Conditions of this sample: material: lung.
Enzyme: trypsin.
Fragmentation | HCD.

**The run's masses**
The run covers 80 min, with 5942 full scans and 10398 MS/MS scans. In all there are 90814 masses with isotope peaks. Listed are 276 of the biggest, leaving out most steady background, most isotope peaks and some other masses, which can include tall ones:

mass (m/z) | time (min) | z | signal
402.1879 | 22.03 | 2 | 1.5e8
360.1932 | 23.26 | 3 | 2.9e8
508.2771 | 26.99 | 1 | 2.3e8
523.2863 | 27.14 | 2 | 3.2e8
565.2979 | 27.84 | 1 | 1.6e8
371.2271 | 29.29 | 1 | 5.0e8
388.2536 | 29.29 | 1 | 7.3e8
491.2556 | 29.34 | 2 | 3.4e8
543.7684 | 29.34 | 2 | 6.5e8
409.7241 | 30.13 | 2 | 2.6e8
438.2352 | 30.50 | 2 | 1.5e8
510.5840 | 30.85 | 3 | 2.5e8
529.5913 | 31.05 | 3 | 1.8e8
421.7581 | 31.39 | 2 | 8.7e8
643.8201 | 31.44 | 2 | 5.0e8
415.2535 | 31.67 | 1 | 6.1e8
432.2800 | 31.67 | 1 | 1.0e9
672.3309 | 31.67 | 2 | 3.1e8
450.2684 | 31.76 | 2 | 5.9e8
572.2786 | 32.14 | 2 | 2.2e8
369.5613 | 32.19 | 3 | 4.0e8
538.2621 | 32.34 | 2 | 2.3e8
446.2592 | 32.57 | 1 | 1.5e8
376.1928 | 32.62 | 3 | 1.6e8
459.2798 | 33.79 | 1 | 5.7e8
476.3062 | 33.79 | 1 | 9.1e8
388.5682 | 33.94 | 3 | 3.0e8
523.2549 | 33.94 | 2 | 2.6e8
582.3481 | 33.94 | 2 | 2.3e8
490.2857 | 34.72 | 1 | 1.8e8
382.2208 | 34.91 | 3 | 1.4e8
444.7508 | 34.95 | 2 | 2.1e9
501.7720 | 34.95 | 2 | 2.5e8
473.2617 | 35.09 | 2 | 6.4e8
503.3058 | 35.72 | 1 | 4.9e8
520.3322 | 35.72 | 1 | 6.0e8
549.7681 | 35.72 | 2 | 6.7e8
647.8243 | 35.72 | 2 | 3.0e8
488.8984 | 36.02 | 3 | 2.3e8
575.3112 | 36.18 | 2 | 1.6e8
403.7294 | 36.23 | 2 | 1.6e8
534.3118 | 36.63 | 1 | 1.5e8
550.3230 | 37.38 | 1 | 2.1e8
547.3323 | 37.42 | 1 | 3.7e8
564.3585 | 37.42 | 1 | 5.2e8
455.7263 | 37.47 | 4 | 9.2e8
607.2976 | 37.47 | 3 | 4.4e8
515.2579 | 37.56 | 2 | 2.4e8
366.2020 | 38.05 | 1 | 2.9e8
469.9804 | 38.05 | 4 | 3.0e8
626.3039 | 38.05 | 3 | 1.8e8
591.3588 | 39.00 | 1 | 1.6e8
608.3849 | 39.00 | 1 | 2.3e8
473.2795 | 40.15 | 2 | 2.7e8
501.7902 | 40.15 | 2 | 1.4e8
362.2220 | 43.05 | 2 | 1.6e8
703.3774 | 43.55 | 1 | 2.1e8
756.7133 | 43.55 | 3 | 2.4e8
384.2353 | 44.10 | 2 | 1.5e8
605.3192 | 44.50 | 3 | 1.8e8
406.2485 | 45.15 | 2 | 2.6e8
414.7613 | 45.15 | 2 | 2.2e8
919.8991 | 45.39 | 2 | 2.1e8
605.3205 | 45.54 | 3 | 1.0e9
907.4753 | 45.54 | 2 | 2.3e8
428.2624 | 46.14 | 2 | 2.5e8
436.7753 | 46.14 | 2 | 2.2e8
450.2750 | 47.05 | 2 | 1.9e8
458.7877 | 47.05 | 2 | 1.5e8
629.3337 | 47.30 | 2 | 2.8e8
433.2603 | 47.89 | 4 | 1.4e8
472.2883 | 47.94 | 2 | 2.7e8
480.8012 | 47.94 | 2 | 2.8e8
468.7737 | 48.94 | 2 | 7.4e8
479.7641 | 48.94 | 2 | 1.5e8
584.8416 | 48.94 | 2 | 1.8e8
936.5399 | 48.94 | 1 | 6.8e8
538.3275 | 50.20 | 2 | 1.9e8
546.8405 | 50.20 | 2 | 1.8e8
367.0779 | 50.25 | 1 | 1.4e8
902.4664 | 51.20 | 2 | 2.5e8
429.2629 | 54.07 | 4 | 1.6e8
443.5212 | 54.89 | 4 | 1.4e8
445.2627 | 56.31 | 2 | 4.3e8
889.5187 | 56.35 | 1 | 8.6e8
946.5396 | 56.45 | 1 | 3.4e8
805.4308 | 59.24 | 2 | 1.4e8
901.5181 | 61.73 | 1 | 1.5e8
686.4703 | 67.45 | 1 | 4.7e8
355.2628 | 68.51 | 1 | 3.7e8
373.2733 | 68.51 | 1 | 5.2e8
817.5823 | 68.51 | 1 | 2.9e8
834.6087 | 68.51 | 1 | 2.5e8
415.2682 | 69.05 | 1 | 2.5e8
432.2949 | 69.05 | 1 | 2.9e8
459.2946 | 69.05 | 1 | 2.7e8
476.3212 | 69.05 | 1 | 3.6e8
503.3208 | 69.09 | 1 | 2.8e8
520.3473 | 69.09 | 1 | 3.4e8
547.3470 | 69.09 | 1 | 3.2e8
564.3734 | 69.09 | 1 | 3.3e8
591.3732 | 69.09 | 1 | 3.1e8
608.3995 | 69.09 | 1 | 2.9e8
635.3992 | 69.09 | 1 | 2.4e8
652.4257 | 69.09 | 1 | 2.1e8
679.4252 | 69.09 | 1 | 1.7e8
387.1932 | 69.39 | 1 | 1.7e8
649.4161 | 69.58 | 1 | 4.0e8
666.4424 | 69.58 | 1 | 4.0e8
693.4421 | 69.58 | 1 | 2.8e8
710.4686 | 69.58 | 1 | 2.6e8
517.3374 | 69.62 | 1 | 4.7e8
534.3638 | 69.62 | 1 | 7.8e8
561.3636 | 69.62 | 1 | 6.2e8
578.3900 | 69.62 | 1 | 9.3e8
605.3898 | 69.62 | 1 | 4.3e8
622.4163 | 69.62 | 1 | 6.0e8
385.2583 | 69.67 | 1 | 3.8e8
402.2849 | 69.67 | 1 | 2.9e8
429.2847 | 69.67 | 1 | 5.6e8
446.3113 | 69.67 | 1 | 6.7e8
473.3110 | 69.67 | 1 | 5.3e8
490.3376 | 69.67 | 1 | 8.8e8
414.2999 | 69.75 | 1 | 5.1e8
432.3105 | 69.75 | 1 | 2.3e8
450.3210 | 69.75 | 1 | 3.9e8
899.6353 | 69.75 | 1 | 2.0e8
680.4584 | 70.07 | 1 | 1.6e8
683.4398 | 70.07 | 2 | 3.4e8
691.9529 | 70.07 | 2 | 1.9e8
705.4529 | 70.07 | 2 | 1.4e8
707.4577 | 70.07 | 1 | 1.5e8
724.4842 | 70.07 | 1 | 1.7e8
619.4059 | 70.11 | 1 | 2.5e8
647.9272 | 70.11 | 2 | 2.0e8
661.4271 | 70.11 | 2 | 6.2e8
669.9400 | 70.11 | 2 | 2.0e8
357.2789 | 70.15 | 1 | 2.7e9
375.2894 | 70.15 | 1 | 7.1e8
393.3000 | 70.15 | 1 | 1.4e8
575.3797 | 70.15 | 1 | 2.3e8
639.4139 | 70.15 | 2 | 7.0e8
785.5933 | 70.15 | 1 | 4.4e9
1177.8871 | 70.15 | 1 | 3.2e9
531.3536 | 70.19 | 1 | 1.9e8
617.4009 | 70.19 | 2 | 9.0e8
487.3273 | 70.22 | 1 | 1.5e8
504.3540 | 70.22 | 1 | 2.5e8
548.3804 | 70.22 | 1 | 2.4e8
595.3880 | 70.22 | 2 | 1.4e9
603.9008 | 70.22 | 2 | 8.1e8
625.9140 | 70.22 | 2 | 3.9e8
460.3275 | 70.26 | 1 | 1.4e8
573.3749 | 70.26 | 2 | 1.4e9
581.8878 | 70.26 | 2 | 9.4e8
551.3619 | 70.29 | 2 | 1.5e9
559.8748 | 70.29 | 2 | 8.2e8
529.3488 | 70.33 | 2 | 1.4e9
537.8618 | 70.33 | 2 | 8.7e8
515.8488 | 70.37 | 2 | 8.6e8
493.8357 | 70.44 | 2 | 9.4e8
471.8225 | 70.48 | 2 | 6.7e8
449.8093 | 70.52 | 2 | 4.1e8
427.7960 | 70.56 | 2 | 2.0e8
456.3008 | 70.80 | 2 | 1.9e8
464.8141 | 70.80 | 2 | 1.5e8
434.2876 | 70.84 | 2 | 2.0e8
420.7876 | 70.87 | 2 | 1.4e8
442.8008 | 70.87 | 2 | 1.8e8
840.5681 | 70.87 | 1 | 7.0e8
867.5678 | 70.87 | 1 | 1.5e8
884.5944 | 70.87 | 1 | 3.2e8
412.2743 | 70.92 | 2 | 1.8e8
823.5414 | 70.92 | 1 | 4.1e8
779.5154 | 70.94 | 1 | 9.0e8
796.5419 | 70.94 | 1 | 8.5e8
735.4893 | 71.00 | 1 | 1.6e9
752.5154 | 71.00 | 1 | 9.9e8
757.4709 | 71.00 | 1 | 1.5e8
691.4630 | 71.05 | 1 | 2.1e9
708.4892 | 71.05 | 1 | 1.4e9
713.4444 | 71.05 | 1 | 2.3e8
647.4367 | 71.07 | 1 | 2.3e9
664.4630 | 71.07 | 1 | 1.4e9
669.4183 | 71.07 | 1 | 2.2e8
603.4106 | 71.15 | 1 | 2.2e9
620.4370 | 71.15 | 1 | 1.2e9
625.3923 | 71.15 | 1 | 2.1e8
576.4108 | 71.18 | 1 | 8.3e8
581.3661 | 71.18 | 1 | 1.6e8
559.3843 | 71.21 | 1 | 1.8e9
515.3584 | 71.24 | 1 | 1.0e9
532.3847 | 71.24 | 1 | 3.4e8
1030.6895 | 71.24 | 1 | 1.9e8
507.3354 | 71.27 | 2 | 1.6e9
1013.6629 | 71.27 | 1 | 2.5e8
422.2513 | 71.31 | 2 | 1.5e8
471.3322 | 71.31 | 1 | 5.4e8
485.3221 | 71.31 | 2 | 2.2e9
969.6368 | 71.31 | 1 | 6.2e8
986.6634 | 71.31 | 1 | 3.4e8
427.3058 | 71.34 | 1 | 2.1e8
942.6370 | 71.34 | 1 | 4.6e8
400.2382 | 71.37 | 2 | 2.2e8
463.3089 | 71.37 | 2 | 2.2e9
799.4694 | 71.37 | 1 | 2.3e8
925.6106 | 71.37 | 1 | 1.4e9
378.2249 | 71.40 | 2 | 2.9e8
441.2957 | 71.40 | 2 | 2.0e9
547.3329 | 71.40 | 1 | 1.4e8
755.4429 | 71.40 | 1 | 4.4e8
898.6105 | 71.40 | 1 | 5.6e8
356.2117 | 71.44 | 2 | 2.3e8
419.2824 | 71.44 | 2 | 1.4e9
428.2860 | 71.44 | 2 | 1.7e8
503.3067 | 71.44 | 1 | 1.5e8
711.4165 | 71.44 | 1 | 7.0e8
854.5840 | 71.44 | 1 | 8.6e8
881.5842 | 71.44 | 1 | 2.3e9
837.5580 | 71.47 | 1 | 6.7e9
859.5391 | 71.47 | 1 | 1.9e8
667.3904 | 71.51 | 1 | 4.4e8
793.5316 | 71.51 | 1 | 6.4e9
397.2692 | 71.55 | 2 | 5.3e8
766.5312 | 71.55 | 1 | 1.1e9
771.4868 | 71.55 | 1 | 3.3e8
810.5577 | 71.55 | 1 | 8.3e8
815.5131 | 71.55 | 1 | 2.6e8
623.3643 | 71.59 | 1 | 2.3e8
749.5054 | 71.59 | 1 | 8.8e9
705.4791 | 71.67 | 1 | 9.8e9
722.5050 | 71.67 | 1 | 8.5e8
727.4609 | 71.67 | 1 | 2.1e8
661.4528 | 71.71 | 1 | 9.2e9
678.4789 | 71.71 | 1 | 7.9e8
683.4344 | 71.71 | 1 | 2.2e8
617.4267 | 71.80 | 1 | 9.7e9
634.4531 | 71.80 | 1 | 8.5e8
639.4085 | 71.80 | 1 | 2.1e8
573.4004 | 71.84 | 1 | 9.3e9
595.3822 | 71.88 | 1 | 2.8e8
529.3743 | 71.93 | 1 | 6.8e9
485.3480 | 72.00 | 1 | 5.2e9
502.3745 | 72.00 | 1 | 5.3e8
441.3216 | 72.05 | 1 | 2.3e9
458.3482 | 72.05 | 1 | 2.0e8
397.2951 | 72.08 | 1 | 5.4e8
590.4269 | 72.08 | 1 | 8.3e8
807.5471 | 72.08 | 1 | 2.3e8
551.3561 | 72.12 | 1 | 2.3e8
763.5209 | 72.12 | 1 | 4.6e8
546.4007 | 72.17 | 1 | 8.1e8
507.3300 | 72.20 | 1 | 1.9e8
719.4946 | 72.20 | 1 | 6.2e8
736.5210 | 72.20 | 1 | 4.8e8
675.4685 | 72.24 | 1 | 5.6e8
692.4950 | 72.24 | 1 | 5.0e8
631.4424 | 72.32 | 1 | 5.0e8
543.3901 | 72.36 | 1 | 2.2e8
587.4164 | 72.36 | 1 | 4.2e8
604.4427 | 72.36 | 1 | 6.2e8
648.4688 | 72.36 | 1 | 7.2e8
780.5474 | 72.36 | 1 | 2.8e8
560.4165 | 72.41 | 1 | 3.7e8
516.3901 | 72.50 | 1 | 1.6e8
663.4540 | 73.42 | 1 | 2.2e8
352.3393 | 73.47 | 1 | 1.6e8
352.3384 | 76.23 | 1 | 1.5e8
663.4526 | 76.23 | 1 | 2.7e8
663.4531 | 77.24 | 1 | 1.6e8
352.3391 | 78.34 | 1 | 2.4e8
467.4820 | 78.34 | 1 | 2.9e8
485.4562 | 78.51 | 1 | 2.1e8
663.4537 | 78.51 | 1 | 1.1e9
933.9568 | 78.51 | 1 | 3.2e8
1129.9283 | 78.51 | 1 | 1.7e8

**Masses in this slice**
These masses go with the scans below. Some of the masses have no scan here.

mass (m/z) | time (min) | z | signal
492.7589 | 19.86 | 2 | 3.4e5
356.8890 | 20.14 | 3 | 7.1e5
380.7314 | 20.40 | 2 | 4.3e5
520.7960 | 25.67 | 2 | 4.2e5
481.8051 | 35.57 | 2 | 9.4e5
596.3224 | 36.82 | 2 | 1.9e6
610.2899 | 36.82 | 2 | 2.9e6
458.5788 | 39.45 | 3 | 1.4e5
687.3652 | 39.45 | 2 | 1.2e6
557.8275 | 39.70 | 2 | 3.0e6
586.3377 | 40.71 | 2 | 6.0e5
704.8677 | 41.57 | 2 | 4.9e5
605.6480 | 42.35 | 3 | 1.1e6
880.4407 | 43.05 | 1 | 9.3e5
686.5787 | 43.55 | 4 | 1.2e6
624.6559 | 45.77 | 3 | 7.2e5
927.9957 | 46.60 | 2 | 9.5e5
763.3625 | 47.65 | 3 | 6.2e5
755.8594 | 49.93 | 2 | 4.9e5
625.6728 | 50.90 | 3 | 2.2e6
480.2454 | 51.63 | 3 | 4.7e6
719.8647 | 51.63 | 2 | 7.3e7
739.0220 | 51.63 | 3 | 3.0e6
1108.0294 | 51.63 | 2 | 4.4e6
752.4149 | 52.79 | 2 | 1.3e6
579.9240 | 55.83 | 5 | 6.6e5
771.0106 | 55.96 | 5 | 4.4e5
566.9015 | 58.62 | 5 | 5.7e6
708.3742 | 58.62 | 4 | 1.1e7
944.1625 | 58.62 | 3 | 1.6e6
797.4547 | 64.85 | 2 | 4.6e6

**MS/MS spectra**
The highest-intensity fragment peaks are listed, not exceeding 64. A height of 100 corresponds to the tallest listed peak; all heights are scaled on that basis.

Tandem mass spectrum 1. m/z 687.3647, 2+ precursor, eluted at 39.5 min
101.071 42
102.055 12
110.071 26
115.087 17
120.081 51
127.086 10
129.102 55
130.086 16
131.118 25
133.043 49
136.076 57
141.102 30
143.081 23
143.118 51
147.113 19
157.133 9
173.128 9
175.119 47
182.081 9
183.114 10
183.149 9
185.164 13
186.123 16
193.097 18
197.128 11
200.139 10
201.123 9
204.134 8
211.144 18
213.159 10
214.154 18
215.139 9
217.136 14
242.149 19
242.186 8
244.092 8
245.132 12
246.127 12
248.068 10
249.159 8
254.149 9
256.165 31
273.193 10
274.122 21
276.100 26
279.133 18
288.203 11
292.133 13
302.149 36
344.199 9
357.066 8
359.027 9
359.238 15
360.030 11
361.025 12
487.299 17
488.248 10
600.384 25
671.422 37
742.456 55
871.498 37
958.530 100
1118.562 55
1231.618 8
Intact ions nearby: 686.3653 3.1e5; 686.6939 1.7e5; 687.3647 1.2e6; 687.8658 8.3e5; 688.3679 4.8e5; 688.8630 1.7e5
Sequences that fit:
- AALC[+57.0215]SEAALQAIR (99%)
Peak assignments: y1 at 175.119, y2 at 288.203, y3 at 359.238, y4 at 487.299, y5 at 600.384, y6 at 671.422, y7 at 742.456, y8 at 871.498, y9 at 958.530, y10 at 1118.562, b2 at 143.081, b3 at 256.165, a2 at 115.087, immonium Q at 101.071, immonium E at 102.055, immonium C(cam) at 133.043

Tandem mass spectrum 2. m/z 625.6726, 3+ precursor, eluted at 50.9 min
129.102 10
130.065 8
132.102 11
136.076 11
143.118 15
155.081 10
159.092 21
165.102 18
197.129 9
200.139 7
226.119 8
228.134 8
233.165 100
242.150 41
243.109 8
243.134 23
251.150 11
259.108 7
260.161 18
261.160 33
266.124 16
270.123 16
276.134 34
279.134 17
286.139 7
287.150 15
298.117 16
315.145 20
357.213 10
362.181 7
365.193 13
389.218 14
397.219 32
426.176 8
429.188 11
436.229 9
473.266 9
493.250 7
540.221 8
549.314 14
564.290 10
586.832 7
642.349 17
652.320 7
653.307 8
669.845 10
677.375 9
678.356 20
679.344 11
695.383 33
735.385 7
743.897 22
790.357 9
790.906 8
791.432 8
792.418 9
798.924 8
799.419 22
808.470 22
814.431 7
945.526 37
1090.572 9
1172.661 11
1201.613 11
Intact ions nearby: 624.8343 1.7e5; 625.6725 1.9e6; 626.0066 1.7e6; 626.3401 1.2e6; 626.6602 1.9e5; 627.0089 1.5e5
Sequences that fit:
- IFQWQNIHLAGGLHQL (99%)
Peak assignments: y1 at 132.102, y2 at 260.161, y3 at 397.219, y7 at 695.383, y8 at 808.470, y9 at 945.526, y9++ at 473.266, y11 at 1172.661, y11++ at 586.832, y13++ at 743.897, b2 at 261.160, b3 at 389.218, y2-H2O at 242.150, y2-NH3 at 243.134, y7-NH3 at 678.356, y12-NH3++ at 642.349, y13-NH3++ at 735.385, b14-H2O++ at 799.419, a2 at 233.165, int. NI-CO at 200.139, int. NI at 228.134, int. QN at 243.109, int. IH at 251.150, int. HQ at 266.124, int. FQ at 276.134, int. QW-CO at 287.150, int. QW at 315.145, int. NIH at 365.193, int. WQN at 429.188, int. GLHQ at 436.229, int. QNIH at 493.250, immonium W at 159.092

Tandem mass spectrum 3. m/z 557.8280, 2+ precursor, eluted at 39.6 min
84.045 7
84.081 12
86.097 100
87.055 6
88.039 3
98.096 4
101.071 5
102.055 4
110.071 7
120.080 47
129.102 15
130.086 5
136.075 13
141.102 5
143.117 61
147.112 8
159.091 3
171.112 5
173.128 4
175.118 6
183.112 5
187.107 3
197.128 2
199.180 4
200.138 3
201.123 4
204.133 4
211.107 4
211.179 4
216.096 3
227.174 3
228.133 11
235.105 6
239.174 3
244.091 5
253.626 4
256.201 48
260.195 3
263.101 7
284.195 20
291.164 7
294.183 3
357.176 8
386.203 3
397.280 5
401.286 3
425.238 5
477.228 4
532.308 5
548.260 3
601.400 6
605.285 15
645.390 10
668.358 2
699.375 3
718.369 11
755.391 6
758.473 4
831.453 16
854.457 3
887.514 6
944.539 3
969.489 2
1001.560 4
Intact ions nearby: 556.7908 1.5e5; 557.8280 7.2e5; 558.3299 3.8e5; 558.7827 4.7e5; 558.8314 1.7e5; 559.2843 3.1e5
Sequences that fit:
- INEILSNALK (99%)
Peak assignments: y1 at 147.112, y2 at 260.195, y5 at 532.308, y6 at 645.390, y7 at 758.473, y8 at 887.514, y9 at 1001.560, b2 at 228.133, b3 at 357.176, y1-H2O at 129.102, y1-NH3 at 130.086, b2-NH3 at 211.107, a2 at 200.138, int. LSNA at 386.203, immonium E-H2O at 84.045, immonium K-NH3 at 84.081, immonium L/I at 86.097, immonium N at 87.055, immonium E at 102.055

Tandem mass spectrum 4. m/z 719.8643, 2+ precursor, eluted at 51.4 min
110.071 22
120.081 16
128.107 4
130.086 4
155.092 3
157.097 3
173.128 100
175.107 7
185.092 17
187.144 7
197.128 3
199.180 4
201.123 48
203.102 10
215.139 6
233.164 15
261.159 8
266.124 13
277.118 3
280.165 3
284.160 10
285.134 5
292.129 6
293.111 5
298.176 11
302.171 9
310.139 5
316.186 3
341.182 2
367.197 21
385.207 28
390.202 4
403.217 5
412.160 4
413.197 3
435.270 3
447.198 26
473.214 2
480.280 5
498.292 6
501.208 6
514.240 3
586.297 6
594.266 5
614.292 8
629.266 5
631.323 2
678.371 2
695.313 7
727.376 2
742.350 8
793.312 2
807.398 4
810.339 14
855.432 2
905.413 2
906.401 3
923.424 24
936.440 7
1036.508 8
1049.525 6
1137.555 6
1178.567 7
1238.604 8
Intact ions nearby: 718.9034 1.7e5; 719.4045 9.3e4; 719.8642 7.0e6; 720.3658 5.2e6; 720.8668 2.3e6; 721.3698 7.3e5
Sequences that fit:
- SITTIIDTFHQY (99%)
Peak assignments: y2 at 310.139, y3 at 447.198, y4 at 594.266, y5 at 695.313, y6 at 810.339, y7 at 923.424, y8 at 1036.508, y9 at 1137.555, y10 at 1238.604, b2 at 201.123, b3 at 302.171, b4 at 403.217, y2-H2O at 292.129, y2-NH3 at 293.111, y6-NH3 at 793.312, y7-H2O at 905.413, y7-NH3 at 906.401, b3-H2O at 284.160, b4-H2O at 385.207, b5-H2O at 498.292, a2 at 173.128, int. TT-CO at 175.107, int. TT-H2O at 185.092, int. IT-CO at 187.144, int. IT-H2O at 197.128, int. TT at 203.102, int. IT at 215.139, int. HQ at 266.124, int. FH at 285.134, int. ITT-H2O at 298.176, int. ITT at 316.186, int. DTFH at 501.208, int. TFHQ at 514.240, immonium H at 110.071, immonium F at 120.081

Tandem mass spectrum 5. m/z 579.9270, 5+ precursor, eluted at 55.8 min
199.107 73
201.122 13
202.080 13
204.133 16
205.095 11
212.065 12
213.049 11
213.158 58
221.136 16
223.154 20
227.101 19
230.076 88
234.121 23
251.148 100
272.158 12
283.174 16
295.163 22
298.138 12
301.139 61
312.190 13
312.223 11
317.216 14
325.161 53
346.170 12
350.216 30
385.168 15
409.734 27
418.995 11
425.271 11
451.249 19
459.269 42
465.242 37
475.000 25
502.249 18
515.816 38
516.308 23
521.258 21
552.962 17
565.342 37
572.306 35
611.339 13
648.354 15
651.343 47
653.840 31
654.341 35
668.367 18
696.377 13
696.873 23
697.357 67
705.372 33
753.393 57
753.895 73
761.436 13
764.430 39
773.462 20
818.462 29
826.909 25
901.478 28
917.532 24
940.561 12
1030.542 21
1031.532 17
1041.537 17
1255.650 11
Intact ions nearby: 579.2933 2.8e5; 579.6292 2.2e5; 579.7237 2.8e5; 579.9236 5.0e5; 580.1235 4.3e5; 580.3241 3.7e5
Sequences that fit:
- LHVDPENFRLLGNM[+15.9949]ILIVLATHFSK picked at isotope +2 (55%)
- something else (45%)
Peak assignments: b2 at 251.148, b3 at 350.216, b4 at 465.242, b6++ at 346.170, b12++ at 696.377, b13++ at 753.393, b14++ at 826.909, a2 at 223.154, b12++ isotope at 696.873, b13++ isotope at 753.895

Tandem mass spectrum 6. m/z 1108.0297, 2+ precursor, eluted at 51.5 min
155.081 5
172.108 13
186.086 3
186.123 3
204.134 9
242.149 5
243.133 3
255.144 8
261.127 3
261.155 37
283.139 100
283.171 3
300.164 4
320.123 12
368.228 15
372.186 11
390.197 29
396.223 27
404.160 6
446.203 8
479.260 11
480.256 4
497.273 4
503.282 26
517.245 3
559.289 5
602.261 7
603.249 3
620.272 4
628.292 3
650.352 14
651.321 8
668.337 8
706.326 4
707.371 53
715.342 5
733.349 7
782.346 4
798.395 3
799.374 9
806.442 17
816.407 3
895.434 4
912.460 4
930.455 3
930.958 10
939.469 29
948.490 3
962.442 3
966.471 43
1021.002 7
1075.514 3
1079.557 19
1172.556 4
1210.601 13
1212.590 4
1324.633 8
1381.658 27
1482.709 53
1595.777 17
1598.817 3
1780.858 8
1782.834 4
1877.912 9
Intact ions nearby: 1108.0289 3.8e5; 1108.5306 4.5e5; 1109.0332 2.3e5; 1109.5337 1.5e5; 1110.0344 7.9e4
Sequences that fit:
- SSYPGQITGNMIC[+57.0215]VGFLEGGK (99%)
Peak assignments: y2 at 204.134, y3 at 261.155, y4 at 390.197, y5 at 503.282, y6 at 650.352, y7 at 707.371, y8 at 806.442, y9 at 966.471, y10 at 1079.557, y11 at 1210.601, y12 at 1324.633, y13 at 1381.658, y14 at 1482.709, y15 at 1595.777, y15++ at 798.395, y17 at 1780.858, y18 at 1877.912, y18++ at 939.469, y19++ at 1021.002, b6 at 620.272, b7 at 733.349, y2-H2O at 186.123, y4-H2O at 372.186, y18-H2O++ at 930.455, y18-NH3++ at 930.958, b3-H2O at 320.123, b6-H2O at 602.261, b6-NH3 at 603.249, b7-H2O at 715.342, int. PG at 155.081, int. GQ at 186.086, int. QI at 242.149, int. LE at 243.133, int. PGQ at 283.139, int. PGQI at 396.223, int. TGNM at 404.160, int. YPGQ at 446.203, int. PGQIT at 497.273

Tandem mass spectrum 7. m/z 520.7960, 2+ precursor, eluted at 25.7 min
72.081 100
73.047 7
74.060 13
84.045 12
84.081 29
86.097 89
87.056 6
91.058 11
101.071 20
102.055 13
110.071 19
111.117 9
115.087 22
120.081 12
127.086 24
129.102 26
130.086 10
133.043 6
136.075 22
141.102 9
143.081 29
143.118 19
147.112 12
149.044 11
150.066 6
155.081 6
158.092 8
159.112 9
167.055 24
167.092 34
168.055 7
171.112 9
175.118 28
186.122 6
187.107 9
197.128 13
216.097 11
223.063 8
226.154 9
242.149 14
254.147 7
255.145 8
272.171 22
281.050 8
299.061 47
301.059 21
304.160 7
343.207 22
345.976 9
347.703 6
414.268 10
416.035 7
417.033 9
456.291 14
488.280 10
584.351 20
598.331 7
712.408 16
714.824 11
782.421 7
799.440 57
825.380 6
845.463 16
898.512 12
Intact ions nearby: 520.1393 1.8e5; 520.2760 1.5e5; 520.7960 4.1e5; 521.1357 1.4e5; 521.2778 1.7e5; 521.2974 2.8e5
Sequences that fit:
- AAVSQQLAPR (99%)
Peak assignments: y1 at 175.118, y2 at 272.171, y3 at 343.207, y4 at 456.291, y5 at 584.351, y6 at 712.408, y7 at 799.440, y8 at 898.512, b2 at 143.081, b3 at 242.149, y1-NH3 at 158.092, y2-NH3 at 255.145, y7-NH3 at 782.421, a2 at 115.087, int. AV-CO at 143.118, int. VS-CO at 159.112, int. AV at 171.112, int. VS at 187.107, int. SQ at 216.097, immonium V at 72.081, immonium Q-NH3 at 84.045, immonium L/I at 86.097, immonium Q at 101.071

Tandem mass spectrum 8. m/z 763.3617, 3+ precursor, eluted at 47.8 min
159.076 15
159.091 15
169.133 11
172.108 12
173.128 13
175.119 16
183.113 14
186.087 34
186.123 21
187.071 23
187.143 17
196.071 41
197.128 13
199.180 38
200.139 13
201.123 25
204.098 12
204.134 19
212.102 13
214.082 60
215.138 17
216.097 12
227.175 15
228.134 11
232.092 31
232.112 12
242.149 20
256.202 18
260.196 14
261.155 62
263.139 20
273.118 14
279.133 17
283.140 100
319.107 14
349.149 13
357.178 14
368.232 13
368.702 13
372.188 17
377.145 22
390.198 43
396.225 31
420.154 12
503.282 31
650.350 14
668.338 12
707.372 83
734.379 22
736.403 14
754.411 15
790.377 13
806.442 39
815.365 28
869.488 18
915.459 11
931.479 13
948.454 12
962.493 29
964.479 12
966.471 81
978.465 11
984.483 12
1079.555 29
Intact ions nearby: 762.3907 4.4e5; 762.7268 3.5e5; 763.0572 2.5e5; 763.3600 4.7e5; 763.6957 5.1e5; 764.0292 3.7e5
Sequences that fit:
- [+57.0215]-SSYPGQITGNM[+15.9949]IC[+57.0215]VGFLEGGK (45%)
- [+57.0215]-SSYP[+15.9949]GQITGNMIC[+57.0215]VGFLEGGK (25%)
- something else (30%)
Peak assignments under the best match: y2 at 204.134, y3 at 261.155, y4 at 390.198, y5 at 503.282, y6 at 650.350, y7 at 707.372, y8 at 806.442, y9 at 966.471, y10 at 1079.555, b2 at 232.092, b7 at 790.377, y2-H2O at 186.123, y4-H2O at 372.188, b2-H2O at 214.082, b3-H2O at 377.145, a2 at 204.098, int. TGN at 273.118, int. PGQ at 283.140, int. GNM[+15.9949] at 319.107, int. LEGG at 357.178, int. PGQI at 396.225, int. TGNM[+15.9949] at 420.154

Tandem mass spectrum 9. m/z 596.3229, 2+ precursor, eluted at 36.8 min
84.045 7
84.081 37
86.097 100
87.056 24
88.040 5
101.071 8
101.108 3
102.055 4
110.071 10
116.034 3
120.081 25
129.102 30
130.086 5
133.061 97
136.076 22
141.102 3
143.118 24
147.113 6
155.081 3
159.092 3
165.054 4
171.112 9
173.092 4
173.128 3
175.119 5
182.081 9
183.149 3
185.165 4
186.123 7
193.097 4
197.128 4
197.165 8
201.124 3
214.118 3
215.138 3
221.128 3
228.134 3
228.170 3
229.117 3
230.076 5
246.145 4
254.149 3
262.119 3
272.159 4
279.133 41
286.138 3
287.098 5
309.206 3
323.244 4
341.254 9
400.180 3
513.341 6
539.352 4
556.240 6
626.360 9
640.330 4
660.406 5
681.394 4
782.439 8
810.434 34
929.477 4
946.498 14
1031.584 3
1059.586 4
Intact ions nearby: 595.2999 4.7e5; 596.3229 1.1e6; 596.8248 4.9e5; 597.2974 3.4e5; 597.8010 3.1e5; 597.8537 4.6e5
Sequences that fit:
- KVITAFNDGLN (99%)
Peak assignments: y1 at 133.061, y2 at 246.145, b2 at 228.170, b3 at 341.254, b5 at 513.341, b6 at 660.406, b9 at 946.498, b10 at 1059.586, y1-NH3 at 116.034, y2-H2O at 228.134, y2-NH3 at 229.117, y3-NH3 at 286.138, y4-H2O at 400.180, b3-H2O at 323.244, b9-NH3 at 929.477, a1 at 101.108, a10 at 1031.584, int. GL-CO at 143.118, int. TA-H2O at 155.081, int. GL at 171.112, int. TA at 173.092, int. IT-H2O at 197.128, int. IT at 215.138, int. ND at 230.076, int. FN at 262.119, int. NDG at 287.098, immonium K-NH3 at 84.081, immonium L/I at 86.097, immonium N at 87.056, immonium D at 88.040, immonium F at 120.081

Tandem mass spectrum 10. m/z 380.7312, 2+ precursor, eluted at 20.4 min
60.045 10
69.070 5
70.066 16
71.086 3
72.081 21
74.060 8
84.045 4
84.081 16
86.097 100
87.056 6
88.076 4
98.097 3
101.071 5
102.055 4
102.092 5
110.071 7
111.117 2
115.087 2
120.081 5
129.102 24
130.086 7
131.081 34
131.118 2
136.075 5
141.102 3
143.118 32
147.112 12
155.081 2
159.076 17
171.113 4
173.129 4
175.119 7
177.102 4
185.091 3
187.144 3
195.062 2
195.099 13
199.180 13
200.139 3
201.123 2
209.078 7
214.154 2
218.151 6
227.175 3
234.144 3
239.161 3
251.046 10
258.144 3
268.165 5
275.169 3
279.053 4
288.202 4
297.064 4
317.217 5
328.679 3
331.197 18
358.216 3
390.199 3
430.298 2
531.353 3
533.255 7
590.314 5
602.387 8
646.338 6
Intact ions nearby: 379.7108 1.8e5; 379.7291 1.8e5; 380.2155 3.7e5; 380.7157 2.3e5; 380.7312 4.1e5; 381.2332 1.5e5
Sequences that fit:
- SAATIVAK (95%)
Peak assignments: y1 at 147.112, y2 at 218.151, y3 at 317.217, y4 at 430.298, y5 at 531.353, y6 at 602.387, b2 at 159.076, y1-H2O at 129.102, y1-NH3 at 130.086, y2-H2O at 200.139, y2-NH3 at 201.123, a1 at 60.045, a2 at 131.081, int. VA-CO at 143.118, int. VA at 171.113, immonium V at 72.081, immonium T at 74.060, immonium K-NH3 at 84.081, immonium L/I at 86.097

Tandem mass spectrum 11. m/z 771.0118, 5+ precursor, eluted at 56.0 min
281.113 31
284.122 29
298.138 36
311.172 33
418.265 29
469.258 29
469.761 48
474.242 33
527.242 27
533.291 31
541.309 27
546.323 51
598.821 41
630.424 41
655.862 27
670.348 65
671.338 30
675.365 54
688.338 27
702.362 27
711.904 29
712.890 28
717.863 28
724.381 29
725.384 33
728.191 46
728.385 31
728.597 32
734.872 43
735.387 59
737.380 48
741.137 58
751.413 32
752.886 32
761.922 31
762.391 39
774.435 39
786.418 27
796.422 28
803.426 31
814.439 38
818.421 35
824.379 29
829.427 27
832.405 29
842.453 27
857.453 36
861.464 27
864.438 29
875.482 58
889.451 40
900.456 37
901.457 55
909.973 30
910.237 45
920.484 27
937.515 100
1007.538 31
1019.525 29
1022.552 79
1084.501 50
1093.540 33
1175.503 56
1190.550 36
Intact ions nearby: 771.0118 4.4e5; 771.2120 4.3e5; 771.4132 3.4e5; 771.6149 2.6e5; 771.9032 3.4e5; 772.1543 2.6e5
Sequences that fit:
- VDPVNFKLLSHC[+57.0215]LLVTLASHHPADFTPAVHASLDK picked at isotope +1 (60%)
- something else (40%)
Peak assignments: y5 at 533.291, y6 at 670.348, y9 at 937.515, y9++ at 469.258, y14++ at 734.872, y7-H2O at 751.413, y9-NH3 at 920.484, y9++ isotope at 469.761

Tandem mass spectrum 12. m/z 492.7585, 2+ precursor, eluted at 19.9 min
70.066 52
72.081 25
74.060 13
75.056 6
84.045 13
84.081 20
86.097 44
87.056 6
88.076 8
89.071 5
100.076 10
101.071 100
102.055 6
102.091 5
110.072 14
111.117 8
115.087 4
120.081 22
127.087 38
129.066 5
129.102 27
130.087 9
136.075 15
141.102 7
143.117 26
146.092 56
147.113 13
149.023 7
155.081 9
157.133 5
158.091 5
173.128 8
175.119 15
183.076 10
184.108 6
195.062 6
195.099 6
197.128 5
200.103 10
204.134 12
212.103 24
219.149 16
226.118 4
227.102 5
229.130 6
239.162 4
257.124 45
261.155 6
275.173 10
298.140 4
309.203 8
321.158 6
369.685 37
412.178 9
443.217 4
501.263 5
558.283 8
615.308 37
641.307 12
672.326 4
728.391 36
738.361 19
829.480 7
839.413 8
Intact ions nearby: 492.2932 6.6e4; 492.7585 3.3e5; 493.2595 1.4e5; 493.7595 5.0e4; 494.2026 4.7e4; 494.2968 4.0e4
Sequences that fit:
- [+57.0215]-AQIGGPEAGK (75%)
- something else (25%)
Peak assignments: y1 at 147.113, y2 at 204.134, y3 at 275.173, y5 at 501.263, y6 at 558.283, y7 at 615.308, y8 at 728.391, b1 at 129.066, b2 at 257.124, y1-H2O at 129.102, y1-NH3 at 130.087, a1 at 101.071, a2 at 229.130, int. GGP at 212.103, int. PEA at 298.140, immonium P at 70.066, immonium E-H2O at 84.045, immonium K-NH3 at 84.081, immonium L/I at 86.097, immonium E at 102.055

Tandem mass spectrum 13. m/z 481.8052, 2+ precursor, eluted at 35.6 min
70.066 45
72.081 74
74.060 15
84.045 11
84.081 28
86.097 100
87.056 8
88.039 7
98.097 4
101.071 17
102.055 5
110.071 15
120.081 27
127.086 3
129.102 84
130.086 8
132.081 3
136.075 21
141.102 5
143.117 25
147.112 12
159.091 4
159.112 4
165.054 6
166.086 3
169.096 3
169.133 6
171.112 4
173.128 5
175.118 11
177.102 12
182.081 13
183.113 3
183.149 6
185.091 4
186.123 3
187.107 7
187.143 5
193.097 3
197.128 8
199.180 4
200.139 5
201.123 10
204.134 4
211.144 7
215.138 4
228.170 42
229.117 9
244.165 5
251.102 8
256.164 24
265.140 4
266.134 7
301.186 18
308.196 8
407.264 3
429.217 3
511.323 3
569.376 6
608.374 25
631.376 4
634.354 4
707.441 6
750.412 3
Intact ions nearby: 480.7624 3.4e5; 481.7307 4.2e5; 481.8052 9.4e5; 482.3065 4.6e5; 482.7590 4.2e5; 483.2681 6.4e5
Sequences that fit:
- [+57.0215]-VVVPPLPGK (70%)
- something else (30%)
Peak assignments: y1 at 147.112, y2 at 204.134, y3 at 301.186, y5 at 511.323, y6 at 608.374, y7 at 707.441, b2 at 256.164, y1-NH3 at 130.086, y2-H2O at 186.123, y2-NH3 at 187.107, a1 at 129.102, a2 at 228.170, int. VP-CO at 169.133, int. PL-CO at 183.149, int. VP at 197.128, int. PL at 211.144, int. PPL at 308.196, int. VPPL at 407.264, immonium P at 70.066, immonium V at 72.081, immonium K-NH3 at 84.081, immonium L/I at 86.097

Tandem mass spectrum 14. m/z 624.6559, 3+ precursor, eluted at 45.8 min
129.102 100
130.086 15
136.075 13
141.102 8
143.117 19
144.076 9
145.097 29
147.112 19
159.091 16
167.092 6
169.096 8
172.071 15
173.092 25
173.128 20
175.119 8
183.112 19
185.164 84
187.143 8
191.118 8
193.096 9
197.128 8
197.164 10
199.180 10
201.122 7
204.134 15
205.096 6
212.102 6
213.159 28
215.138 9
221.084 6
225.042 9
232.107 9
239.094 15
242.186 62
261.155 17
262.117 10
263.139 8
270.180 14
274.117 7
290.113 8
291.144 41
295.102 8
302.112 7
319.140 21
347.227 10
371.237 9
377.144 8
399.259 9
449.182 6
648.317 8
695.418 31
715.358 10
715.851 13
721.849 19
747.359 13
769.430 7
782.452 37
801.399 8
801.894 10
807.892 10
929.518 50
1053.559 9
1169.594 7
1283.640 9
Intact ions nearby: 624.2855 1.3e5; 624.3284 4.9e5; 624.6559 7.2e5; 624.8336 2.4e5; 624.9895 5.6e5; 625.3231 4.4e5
Sequences that fit: unassigned

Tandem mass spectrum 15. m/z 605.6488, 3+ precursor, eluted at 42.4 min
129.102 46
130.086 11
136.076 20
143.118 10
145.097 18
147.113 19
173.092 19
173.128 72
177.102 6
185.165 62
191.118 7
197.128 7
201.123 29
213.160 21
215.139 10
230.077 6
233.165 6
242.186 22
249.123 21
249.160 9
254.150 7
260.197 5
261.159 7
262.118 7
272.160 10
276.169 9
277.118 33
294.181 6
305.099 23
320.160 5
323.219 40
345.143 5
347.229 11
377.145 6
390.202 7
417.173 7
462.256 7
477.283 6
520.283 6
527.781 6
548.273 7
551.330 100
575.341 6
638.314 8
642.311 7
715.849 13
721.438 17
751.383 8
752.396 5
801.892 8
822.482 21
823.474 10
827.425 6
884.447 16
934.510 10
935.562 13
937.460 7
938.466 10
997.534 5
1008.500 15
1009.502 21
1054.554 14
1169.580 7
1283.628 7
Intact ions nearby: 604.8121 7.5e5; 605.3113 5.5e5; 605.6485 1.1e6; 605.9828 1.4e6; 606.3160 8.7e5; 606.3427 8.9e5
Sequences that fit:
- VITAFNDDLNHLDSLK (99%)
Peak assignments: y1 at 147.113, y2 at 260.197, y3 at 347.229, y4 at 462.256, y5 at 575.341, y9 at 1054.554, y9++ at 527.781, y10 at 1169.580, y11 at 1283.628, y11++ at 642.311, y12++ at 715.849, y14++ at 801.892, b2 at 213.160, y1-H2O at 129.102, y1-NH3 at 130.086, y2-H2O at 242.186, a2 at 185.165, int. TAF at 320.160, int. FND at 377.145

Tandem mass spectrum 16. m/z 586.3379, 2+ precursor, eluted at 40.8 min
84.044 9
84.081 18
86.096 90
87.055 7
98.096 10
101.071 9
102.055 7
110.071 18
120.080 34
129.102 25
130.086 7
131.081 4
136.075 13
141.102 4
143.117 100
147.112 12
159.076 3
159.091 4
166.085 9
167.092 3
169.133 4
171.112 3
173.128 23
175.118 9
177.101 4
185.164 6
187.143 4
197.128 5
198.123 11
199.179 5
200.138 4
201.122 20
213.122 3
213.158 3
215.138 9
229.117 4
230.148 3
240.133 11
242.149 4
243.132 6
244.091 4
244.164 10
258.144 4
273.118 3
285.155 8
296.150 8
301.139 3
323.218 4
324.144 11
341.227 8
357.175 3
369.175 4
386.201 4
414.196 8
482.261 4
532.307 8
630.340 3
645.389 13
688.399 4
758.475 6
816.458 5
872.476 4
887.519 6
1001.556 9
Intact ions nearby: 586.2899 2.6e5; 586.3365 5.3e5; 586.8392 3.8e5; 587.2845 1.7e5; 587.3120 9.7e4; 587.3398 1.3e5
Relative to scan 3, the neutral mass is about 57.02 Da heavier. Shared peaks include that scan's y1, y5, y6, y7, y8 and y9. Moved by the same mass: scan 3's b2 to 285.155, b3 to 414.196.
Sequences that fit:
- [+57.0215]-INEILSNALK (90%)
Peak assignments: y1 at 147.112, y5 at 532.307, y6 at 645.389, y7 at 758.475, y8 at 887.519, y9 at 1001.556, b1 at 171.112, b2 at 285.155, b3 at 414.196, y1-H2O at 129.102, y1-NH3 at 130.086, y5-NH3++ at 258.144, a1 at 143.117, a3 at 386.201, int. LS-CO at 173.128, int. LS at 201.122, int. EI-CO at 215.138, int. EI at 243.132, int. NE at 244.091, int. SNA at 273.118, int. NEI at 357.175, immonium E-H2O at 84.044, immonium K-NH3 at 84.081, immonium L/I at 86.096, immonium N at 87.055, immonium E at 102.055

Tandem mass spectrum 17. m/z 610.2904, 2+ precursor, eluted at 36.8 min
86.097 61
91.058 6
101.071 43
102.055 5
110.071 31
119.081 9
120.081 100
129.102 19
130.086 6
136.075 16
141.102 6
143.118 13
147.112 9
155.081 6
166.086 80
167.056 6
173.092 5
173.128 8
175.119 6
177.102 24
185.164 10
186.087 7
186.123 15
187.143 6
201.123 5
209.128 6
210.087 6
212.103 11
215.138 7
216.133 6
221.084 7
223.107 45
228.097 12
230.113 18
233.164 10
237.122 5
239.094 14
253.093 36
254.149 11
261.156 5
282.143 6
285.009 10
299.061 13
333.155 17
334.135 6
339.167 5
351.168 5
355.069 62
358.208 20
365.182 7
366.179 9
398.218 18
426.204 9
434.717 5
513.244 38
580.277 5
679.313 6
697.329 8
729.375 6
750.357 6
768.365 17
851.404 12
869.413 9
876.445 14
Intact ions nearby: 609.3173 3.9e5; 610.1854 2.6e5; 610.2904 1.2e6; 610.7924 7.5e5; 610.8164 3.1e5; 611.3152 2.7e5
Sequences that fit:
- FLHDPSATQGF (99%)
Peak assignments: y1 at 166.086, y2 at 223.107, y3 at 351.168, b2 at 261.156, b3 at 398.218, b4 at 513.244, b6 at 697.329, b7 at 768.365, b8 at 869.413, y3-H2O at 333.155, y3-NH3 at 334.135, b6-H2O at 679.313, b7-H2O at 750.357, b8-H2O at 851.404, b8-H2O++ at 426.204, a2 at 233.164, int. AT-H2O at 155.081, int. AT at 173.092, int. QG at 186.087, int. TQ-H2O at 212.103, int. TQ at 230.113, int. HD at 253.093, int. LHD at 366.179, immonium L/I at 86.097, immonium Q at 101.071, immonium H at 110.071, immonium F at 120.081

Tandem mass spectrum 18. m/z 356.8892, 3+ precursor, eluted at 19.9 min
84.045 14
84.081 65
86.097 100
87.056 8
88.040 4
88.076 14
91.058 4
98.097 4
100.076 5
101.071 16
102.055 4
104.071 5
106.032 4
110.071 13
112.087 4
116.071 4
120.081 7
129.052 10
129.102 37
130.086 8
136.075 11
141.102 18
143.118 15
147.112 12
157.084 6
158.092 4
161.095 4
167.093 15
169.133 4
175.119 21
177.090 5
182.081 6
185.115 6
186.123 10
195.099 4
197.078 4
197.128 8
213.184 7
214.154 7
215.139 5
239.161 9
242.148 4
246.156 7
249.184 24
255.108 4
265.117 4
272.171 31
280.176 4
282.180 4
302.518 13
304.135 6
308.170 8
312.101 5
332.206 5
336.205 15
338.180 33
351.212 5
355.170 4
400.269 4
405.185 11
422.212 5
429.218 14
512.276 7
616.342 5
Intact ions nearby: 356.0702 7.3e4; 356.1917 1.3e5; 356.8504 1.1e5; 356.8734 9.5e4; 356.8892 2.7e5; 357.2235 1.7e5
Sequences that fit: unidentified

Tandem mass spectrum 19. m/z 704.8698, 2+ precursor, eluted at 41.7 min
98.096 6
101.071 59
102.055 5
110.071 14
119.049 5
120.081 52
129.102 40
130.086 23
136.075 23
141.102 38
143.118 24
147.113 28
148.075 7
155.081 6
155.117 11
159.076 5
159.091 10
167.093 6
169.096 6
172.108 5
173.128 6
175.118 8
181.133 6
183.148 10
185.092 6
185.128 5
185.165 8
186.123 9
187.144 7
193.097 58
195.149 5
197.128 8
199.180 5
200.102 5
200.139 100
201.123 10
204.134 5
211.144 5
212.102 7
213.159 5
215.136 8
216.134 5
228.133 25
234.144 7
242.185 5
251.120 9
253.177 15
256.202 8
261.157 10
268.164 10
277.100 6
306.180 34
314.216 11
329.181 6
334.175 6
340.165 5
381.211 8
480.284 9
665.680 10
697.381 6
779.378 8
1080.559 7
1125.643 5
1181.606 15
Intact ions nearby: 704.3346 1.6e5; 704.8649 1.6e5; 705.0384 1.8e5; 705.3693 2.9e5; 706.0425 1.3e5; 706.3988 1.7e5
Sequences that fit:
- [+57.0215]-AVTGTDVDIVFSK (70%)
- something else (30%)
Peak assignments: y1 at 147.113, y2 at 234.144, y3 at 381.211, y4 at 480.284, y10 at 1080.559, y11 at 1181.606, b2 at 228.133, b3 at 329.181, y1-H2O at 129.102, y1-NH3 at 130.086, y2-H2O at 216.134, a1 at 101.071, a2 at 200.139, int. VFS at 334.175, immonium F at 120.081

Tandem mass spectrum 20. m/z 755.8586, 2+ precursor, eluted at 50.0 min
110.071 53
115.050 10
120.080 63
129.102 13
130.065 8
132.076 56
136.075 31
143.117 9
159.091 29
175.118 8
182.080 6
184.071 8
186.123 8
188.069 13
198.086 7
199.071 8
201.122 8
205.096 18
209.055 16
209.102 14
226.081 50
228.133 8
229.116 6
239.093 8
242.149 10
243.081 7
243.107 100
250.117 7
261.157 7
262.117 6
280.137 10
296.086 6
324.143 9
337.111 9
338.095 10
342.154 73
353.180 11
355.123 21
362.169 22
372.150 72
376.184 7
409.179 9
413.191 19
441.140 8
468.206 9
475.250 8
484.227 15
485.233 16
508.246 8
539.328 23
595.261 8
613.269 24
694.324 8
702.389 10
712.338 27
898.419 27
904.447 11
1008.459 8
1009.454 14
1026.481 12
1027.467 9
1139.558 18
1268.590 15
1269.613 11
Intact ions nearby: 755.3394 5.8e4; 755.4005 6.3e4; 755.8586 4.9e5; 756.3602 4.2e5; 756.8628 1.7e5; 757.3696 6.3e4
Sequences that fit:
- NQELQWVEAAHW (99%)
Peak assignments: y1 at 205.096, y2 at 342.154, y3 at 413.191, y4 at 484.227, y5 at 613.269, y6 at 712.338, y7 at 898.419, y8 at 1026.481, y9 at 1139.558, y10 at 1268.590, b2 at 243.107, b3 at 372.150, b4 at 485.233, y2-H2O at 324.143, y5-H2O at 595.261, y6-H2O at 694.324, y8-H2O at 1008.459, b2-NH3 at 226.081, b3-NH3 at 355.123, b4-NH3 at 468.206, int. VE-CO at 201.122, int. AH at 209.102, int. VE at 229.116, int. LQ at 242.149, int. AAH at 280.137, int. EAAH at 409.179, immonium H at 110.071, immonium W at 159.091

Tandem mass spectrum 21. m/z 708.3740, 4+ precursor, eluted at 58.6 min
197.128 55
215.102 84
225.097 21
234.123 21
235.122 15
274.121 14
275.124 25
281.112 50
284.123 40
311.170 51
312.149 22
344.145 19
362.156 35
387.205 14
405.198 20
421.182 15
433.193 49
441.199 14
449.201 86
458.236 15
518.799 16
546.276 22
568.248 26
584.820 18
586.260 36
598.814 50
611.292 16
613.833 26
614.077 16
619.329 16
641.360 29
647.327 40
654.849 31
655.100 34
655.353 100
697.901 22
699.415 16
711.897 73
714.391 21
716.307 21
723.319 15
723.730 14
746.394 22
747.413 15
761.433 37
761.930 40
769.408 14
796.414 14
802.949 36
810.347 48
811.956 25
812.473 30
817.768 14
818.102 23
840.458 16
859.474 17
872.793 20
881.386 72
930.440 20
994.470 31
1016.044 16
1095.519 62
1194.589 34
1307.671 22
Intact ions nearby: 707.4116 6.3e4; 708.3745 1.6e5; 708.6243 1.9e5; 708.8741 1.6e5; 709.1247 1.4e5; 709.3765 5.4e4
Sequences that fit:
- VDPVNFKLLSHC[+57.0215]LLVTLASHHPADF (99%)
Peak assignments: y2 at 281.112, y4 at 449.201, y5 at 586.260, y6 at 723.319, y7 at 810.347, y8 at 881.386, y8++ at 441.199, y9 at 994.470, y10 at 1095.519, y11 at 1194.589, y12 at 1307.671, y20+++ at 769.408, y23+++ at 872.793, y23++++ at 654.849, b2 at 215.102, y5-H2O at 568.248, b15-H2O++ at 859.474, int. PAD at 284.123, int. PVN at 311.170, int. SHH-H2O at 344.145, int. SHH at 362.156, int. C[+57.0215]LL at 387.205, int. HPAD at 421.182, int. ASHH at 433.193, int. PVNF at 458.236, int. PVNFKL at 699.415, y23++++ isotope at 655.100, y23++++ 2nd isotope at 655.353

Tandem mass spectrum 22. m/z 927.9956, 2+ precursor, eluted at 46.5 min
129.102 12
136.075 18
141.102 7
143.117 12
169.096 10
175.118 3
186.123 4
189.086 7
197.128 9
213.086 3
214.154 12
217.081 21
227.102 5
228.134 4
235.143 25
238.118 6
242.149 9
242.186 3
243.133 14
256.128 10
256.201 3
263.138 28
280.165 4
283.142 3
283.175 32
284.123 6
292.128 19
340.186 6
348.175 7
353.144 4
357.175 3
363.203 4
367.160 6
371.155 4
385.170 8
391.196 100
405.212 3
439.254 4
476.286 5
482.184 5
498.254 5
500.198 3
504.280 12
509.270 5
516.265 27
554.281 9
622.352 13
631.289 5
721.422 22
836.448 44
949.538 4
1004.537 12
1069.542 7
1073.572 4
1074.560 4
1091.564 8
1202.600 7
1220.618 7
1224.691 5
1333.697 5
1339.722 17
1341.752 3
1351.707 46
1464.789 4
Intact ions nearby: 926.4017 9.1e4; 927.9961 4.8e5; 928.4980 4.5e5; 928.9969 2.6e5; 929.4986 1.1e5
Sequences that fit:
- VYQIPGKPEIVDPASEL (90%)
Peak assignments: y3 at 348.175, y5 at 516.265, y6 at 631.289, y10 at 1069.542, y13 at 1351.707, y14 at 1464.789, b2 at 263.138, b3 at 391.196, b4 at 504.280, b11 at 1224.691, b12 at 1339.722, y2-H2O at 243.133, y5-H2O at 498.254, y13-H2O at 1333.697, a2 at 235.143, a3 at 363.203, a4 at 476.286, int. PA-CO at 141.102, int. PA at 169.096, int. GK at 186.123, int. SE-CO at 189.086, int. DP at 213.086, int. QI-CO at 214.154, int. SE at 217.081, int. PE at 227.102, int. PAS-H2O at 238.118, int. QI at 242.149, int. PAS at 256.128, int. PGK at 283.175, int. DPA at 284.123, int. YQ at 292.128, int. PEI at 340.186, int. DPAS at 371.155, int. PASE at 385.170, int. YQI at 405.212, int. PEIV at 439.254, int. PGKPE at 509.270, int. PEIVD at 554.281, int. PGKPEI at 622.352, immonium Y at 136.075

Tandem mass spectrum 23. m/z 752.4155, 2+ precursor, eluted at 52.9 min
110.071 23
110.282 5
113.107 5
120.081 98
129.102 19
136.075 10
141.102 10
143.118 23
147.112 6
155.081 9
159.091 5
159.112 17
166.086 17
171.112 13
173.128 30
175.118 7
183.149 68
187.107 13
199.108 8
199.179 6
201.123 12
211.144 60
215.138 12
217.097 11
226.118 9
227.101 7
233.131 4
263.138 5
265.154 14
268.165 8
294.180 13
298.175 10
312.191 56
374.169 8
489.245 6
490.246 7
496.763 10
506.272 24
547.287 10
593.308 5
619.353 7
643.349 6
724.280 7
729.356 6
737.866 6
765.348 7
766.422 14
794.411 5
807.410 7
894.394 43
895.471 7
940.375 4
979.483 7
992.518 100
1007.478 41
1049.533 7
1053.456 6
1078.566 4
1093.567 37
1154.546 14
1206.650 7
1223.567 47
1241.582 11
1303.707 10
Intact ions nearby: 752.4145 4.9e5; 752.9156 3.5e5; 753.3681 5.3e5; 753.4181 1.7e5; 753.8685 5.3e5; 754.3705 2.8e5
Sequences that fit:
- SLPITPEFIPSFR (99%)
Peak assignments: y1 at 175.118, y4 at 506.272, y5 at 619.353, y6 at 766.422, y7 at 895.471, y8 at 992.518, y8++ at 496.763, y9 at 1093.567, y9++ at 547.287, y10 at 1206.650, y11 at 1303.707, b2 at 201.123, b3 at 298.175, y4-NH3 at 489.245, y11-H2O++ at 643.349, a2 at 173.128, int. PIT-H2O at 294.180, int. PIT at 312.191, int. PEF at 374.169, immonium F at 120.081

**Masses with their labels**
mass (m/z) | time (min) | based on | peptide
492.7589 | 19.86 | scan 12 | [+57.0215]-AQIGGPEAGK (uncertain)
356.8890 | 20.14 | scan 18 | unknown
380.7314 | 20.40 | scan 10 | SAATIVAK
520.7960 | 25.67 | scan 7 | AAVSQQLAPR
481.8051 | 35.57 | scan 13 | [+57.0215]-VVVPPLPGK (uncertain)
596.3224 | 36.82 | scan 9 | KVITAFNDGLN
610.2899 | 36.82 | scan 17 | FLHDPSATQGF
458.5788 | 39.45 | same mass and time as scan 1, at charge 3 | AALC[+57.0215]SEAALQAIR
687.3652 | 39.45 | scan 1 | AALC[+57.0215]SEAALQAIR
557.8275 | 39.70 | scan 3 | INEILSNALK
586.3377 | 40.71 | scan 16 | [+57.0215]-INEILSNALK
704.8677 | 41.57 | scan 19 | [+57.0215]-AVTGTDVDIVFSK (uncertain)
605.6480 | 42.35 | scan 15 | VITAFNDDLNHLDSLK
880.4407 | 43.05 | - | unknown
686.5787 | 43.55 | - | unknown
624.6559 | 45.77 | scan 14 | unknown
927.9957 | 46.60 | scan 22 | VYQIPGKPEIVDPASEL
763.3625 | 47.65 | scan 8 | [+57.0215]-SSYPGQITGNM[+15.9949]IC[+57.0215]VGFLEGGK (only a guess)
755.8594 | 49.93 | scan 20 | NQELQWVEAAHW
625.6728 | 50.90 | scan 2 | IFQWQNIHLAGGLHQL
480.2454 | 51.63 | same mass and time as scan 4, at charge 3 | SITTIIDTFHQY
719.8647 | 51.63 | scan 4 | SITTIIDTFHQY
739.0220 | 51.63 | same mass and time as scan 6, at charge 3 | SSYPGQITGNMIC[+57.0215]VGFLEGGK
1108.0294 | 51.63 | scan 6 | SSYPGQITGNMIC[+57.0215]VGFLEGGK
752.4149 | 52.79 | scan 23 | SLPITPEFIPSFR
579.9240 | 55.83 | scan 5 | LHVDPENFRLLGNM[+15.9949]ILIVLATHFSK picked at isotope +2 (uncertain)
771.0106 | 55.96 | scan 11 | VDPVNFKLLSHC[+57.0215]LLVTLASHHPADFTPAVHASLDK picked at isotope +1 (uncertain)
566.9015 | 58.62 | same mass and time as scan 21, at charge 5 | VDPVNFKLLSHC[+57.0215]LLVTLASHHPADF
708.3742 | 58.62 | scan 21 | VDPVNFKLLSHC[+57.0215]LLVTLASHHPADF
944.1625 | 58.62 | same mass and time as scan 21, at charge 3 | VDPVNFKLLSHC[+57.0215]LLVTLASHHPADF
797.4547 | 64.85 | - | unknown